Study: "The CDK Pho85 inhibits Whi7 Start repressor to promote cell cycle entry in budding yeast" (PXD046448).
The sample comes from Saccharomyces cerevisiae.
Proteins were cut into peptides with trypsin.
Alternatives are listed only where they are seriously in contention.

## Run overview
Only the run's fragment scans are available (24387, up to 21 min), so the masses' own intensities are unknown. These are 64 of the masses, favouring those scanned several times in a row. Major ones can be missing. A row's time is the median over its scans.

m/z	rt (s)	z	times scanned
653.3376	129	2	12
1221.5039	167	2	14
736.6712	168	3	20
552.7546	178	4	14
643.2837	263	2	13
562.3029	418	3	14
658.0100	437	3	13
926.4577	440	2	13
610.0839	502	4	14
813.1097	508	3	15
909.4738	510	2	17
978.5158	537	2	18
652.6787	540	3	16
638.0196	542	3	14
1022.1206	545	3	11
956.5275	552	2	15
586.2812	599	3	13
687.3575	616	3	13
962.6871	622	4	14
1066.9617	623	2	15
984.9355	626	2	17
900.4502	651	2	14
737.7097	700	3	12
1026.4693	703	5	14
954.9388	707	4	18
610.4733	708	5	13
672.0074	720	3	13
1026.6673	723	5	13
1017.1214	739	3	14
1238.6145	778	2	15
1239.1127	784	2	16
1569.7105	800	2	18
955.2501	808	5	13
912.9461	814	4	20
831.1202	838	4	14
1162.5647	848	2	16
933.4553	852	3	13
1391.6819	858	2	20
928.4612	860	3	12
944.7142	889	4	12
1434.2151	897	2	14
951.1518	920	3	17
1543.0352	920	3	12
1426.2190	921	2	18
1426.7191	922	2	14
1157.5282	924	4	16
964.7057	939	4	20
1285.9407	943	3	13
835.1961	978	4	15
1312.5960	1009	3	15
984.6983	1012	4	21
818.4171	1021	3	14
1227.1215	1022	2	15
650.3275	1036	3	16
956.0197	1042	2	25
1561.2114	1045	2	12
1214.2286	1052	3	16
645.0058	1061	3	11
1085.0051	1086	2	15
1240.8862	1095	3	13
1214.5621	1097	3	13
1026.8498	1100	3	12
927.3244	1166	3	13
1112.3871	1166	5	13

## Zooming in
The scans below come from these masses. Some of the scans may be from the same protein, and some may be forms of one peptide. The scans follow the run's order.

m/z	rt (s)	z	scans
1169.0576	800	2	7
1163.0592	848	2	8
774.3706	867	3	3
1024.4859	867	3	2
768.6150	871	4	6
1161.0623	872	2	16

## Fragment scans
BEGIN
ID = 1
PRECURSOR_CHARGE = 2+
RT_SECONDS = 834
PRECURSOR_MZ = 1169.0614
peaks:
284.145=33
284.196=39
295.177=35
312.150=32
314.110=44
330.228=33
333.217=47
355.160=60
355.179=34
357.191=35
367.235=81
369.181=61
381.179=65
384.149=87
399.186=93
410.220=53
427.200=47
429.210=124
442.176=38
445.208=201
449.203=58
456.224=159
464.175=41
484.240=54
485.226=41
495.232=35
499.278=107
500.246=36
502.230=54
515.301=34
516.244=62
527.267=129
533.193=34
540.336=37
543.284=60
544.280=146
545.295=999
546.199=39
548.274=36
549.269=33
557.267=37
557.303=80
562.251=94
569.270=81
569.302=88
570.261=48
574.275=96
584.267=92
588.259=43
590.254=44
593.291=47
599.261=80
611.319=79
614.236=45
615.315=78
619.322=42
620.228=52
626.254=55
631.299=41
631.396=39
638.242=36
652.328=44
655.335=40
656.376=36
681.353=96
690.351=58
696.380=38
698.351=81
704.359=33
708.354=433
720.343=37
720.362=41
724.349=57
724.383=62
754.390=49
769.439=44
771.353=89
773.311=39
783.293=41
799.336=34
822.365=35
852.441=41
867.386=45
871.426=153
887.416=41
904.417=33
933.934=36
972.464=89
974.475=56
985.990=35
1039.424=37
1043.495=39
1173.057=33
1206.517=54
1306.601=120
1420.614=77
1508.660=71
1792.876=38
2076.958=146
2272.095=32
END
Proposed peptides:
#1 LEW[Oxidation]VASISGGVSYTYYPDSVK, probability 0.40
Assignments: 333.217 (y3); 399.186 (int PDSV); 427.200 (b3-H2O); 445.208 (b3); 502.230 (int EW[Oxidation]VA); 544.280 (b4); 545.295 (y5); 615.315 (b5); 690.351 (y6-H2O); 708.354 (y6); 871.426 (y7); 972.464 (y8); 1792.876 (b16); 2076.958 (y19-H2O)

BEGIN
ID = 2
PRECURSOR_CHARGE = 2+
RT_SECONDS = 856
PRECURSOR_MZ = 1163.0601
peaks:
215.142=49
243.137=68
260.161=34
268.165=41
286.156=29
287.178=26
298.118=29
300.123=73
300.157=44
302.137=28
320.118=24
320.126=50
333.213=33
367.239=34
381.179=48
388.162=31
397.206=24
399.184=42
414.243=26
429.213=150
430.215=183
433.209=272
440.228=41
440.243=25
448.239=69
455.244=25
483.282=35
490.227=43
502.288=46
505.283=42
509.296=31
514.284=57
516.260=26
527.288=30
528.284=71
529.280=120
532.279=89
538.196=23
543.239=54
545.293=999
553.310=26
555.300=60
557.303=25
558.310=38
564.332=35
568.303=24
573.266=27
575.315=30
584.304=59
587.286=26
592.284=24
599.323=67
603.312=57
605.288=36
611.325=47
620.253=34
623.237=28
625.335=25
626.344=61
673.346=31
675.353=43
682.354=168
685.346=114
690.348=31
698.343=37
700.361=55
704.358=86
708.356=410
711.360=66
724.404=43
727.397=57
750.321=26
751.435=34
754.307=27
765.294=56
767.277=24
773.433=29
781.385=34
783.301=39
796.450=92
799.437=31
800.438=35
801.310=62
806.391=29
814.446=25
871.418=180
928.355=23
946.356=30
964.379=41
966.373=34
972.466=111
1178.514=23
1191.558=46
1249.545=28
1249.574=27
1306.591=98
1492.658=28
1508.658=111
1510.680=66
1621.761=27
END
Proposed peptides:
#1 LEW[Trp->Kynurenin]VASISGGVSYTYYPDSVK, probability 0.60
Assignments: 215.142 (a2); 243.137 (b2); 302.137 (int DSV); 333.213 (y3); 433.209 (b3); 448.239 (y4); 490.227 (int EW[Trp->Kynurenin]VA); 527.288 (y5-H2O); 532.279 (b4); 545.293 (y5); 575.315 (a5); 603.312 (b5); 690.348 (b6); 708.356 (y6); 871.418 (y7); 972.466 (y8)

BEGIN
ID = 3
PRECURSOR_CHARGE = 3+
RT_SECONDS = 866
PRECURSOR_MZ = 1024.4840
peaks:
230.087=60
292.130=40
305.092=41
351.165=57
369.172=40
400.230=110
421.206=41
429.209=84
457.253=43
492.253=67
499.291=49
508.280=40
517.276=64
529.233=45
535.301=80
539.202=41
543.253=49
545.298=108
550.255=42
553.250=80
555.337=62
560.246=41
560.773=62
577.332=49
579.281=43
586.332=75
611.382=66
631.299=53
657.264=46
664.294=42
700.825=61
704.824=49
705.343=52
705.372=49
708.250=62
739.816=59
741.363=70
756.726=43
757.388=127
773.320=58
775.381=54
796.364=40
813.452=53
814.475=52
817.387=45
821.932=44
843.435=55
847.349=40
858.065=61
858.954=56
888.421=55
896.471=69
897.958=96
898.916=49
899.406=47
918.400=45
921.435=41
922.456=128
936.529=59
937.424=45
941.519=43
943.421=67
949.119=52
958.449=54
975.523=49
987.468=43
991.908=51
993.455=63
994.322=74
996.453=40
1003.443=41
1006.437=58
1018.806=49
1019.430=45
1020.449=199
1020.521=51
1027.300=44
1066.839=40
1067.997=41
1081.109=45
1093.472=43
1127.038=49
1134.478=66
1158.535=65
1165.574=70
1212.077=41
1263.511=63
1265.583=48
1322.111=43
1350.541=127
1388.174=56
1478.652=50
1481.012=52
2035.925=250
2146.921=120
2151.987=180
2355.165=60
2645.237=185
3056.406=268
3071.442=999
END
Proposed peptides:
#1 DNAKNTLYLQM[Oxidation]SSLKSEDTALYYC[Carbamidomethyl]AR, probability 0.60
Assignments: 429.209 (b4); 517.276 (b9(2+)); 543.253 (b5); 757.388 (b7); 899.406 (y7-NH3); 1018.806 (p-NH3(3+)); 1067.997 (y18-NH3(2+)); 1322.111 (y22(2+)); 2151.987 (y18); 3071.442 (p)

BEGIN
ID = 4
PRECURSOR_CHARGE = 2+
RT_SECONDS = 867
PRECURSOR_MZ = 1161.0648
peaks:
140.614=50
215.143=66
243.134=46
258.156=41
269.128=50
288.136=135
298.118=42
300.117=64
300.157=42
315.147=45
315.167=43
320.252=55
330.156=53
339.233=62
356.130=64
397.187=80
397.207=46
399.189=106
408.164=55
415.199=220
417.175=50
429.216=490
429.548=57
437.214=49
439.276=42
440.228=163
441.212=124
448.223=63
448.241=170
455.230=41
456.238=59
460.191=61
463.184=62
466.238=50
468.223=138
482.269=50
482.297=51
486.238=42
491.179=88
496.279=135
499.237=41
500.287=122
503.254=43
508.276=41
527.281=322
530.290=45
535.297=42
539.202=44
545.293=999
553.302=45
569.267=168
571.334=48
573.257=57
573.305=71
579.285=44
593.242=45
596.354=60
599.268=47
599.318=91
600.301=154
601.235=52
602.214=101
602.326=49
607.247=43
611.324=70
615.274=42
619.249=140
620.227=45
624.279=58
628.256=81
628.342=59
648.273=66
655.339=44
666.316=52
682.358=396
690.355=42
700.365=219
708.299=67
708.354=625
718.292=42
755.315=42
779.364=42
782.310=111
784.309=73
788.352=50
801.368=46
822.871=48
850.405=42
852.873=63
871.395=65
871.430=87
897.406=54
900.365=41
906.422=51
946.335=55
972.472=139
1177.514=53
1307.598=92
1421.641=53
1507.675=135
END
Proposed peptides:
#1 LEWVASISGGVSYTYYPDSVK, probability 0.90
Assignments: 215.143 (a2); 243.134 (b2); 315.167 (int ISGG); 397.187 (int EWV-H2O); 399.189 (int PDSV); 415.199 (int EWV); 429.216 (b3); 448.241 (y4); 463.184 (int YPDS); 486.238 (int EWVA); 527.281 (y5-H2O); 545.293 (y5); 599.318 (b5); 690.355 (y6-H2O); 708.354 (y6); 871.430 (y7); 972.472 (y8)

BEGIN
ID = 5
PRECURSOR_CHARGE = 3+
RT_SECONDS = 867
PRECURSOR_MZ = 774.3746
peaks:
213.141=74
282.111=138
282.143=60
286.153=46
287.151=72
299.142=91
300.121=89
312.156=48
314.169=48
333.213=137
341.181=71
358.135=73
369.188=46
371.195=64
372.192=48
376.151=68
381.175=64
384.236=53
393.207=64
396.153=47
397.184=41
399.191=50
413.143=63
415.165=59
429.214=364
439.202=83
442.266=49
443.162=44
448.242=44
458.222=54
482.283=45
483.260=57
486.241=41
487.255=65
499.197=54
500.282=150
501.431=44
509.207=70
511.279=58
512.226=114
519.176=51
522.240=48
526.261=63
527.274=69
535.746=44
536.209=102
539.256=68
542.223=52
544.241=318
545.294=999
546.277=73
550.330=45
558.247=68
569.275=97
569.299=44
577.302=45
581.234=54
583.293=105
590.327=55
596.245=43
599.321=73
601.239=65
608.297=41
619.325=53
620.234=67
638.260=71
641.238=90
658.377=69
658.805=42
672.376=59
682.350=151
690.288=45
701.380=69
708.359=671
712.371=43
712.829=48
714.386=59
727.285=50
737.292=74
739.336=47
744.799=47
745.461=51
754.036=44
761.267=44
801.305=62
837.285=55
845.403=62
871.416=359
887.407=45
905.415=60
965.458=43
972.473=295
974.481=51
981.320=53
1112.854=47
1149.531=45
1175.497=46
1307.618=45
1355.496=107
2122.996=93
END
The same neutral mass as scan 4, at another charge and at about the same time. Shared peaks include scan 4's b3, b5, y4, y5, y6, y7 and y8.
Proposed peptides:
#1 LEWVASISGGVSYTYYPDSVK, probability 0.90
Assignments: 282.111 (int PDS-H2O); 300.121 (int PDS); 333.213 (y3); 376.151 (int YPD); 399.191 (int PDSV); 429.214 (b3); 448.242 (y4); 545.294 (y5); 599.321 (b5); 708.359 (y6); 871.416 (y7); 972.473 (y8)

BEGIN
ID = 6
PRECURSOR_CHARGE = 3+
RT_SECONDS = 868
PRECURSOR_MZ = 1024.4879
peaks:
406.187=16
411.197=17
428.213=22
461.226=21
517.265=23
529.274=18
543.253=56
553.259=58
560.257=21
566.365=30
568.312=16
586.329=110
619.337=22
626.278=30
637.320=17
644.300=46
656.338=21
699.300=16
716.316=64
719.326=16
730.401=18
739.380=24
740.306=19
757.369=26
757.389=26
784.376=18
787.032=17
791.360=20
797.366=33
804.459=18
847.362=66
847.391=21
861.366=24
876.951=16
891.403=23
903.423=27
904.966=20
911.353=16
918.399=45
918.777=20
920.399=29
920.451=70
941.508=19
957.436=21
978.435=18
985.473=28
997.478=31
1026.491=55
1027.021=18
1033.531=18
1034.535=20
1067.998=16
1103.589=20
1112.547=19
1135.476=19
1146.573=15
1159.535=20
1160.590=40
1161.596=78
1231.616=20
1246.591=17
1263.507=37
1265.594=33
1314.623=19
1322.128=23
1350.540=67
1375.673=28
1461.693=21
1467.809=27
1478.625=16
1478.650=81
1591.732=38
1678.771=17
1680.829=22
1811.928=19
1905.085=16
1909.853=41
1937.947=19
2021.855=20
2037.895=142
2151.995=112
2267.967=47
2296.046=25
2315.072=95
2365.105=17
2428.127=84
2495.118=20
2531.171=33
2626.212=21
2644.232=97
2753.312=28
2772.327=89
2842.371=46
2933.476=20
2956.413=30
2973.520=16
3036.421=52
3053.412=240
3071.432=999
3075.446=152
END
Proposed peptides:
#1 DNAKNTLYLQM[Oxidation]SSLKSEDTALYYC[Carbamidomethyl]AR, probability 0.90
Assignments: 406.187 (y3); 411.197 (b4-H2O); 517.265 (b9(2+)); 543.253 (b5); 644.300 (b6); 739.380 (b7-H2O); 757.389 (b7); 903.423 (b8-NH3); 920.451 (b8); 1033.531 (b9); 1034.535 (b9+i); 1067.998 (y18-NH3(2+)); 1161.596 (b10); 1322.128 (y22(2+)); 2151.995 (y18); 2315.072 (y19); 2428.127 (y20); 2626.212 (y22-NH3); 2753.312 (y23-H2O); 2842.371 (y24); 2956.413 (y25); 3071.432 (p)

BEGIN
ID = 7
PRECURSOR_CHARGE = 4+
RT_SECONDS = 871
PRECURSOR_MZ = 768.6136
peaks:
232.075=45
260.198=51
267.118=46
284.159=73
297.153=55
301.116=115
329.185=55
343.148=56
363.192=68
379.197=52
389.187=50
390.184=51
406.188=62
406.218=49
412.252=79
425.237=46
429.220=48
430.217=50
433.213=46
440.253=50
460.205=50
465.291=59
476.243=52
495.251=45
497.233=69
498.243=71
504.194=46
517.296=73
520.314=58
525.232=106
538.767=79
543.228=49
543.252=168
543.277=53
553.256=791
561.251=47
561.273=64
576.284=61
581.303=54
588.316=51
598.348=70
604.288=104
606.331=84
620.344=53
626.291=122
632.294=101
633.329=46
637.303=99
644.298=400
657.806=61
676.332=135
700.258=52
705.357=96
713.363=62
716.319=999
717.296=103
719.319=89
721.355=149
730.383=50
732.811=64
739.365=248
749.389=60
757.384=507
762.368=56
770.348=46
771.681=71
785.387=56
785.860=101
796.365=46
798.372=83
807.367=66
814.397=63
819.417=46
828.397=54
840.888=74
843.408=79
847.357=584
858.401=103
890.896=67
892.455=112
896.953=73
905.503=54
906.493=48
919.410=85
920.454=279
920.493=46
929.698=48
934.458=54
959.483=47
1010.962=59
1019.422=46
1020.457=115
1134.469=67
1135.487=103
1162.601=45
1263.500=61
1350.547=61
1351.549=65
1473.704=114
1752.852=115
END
The same neutral mass as scan 6, at another charge and at about the same time. The peaks in common include scan 6's b5, b6, b7, b8 and y3.
Proposed peptides:
#1 DNAKNTLYLQM[Oxidation]SSLKSEDTALYYC[Carbamidomethyl]AR, probability 0.90
Assignments: 301.116 (b3); 329.185 (int NTL); 379.197 (b7(2+)); 389.187 (int LQM[Oxidation]); 406.188 (y3); 460.205 (int KSED); 525.232 (b5-H2O); 543.252 (b5); 581.303 (b10(2+)); 626.291 (b6-H2O); 644.298 (b6); 739.365 (b7-H2O); 757.384 (b7); 892.455 (a8); 896.953 (b16-H2O(2+)); 920.454 (b8); 1010.962 (y17-H2O(2+))

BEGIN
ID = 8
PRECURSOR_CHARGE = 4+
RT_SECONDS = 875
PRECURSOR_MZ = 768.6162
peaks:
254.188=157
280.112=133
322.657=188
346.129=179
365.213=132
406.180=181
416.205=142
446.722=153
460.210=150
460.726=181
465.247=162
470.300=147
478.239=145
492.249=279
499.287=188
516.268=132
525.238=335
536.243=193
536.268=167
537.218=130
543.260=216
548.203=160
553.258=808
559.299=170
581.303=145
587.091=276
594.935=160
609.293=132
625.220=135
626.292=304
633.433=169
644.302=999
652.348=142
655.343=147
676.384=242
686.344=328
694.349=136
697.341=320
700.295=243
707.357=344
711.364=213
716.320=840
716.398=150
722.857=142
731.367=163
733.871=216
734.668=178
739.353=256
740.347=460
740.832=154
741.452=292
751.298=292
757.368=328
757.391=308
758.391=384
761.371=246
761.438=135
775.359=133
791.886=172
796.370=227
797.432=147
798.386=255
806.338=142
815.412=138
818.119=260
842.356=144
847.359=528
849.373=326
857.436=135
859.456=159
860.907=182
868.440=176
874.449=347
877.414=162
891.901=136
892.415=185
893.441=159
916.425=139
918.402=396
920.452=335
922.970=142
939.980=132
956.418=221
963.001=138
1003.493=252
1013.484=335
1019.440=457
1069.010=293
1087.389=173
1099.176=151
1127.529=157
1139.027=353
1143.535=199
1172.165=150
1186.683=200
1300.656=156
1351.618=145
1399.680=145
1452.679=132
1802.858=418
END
Same neutral mass as scan 6, at another charge and at about the same time. The peaks in common include scan 6's b5, b6, b7, b8 and y3.
Proposed peptides:
#1 DNAKNTLYLQM[Oxidation]SSLKSEDTALYYC[Carbamidomethyl]AR, probability 0.90
Assignments: 322.657 (b6(2+)); 406.180 (y3); 460.726 (b8(2+)); 525.238 (b5-H2O); 543.260 (b5); 581.303 (b10(2+)); 626.292 (b6-H2O); 644.302 (b6); 740.347 (b7-NH3); 757.391 (b7); 798.386 (b14(2+)); 916.425 (y7); 920.452 (b8)

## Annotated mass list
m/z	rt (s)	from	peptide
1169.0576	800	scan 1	LEW[Oxidation]VASISGGVSYTYYPDSVK (only a guess)
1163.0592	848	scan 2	LEW[Trp->Kynurenin]VASISGGVSYTYYPDSVK (uncertain)
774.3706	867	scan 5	LEWVASISGGVSYTYYPDSVK
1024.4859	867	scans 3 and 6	DNAKNTLYLQM[Oxidation]SSLKSEDTALYYC[Carbamidomethyl]AR
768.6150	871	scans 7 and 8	DNAKNTLYLQM[Oxidation]SSLKSEDTALYYC[Carbamidomethyl]AR
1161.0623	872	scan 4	LEWVASISGGVSYTYYPDSVK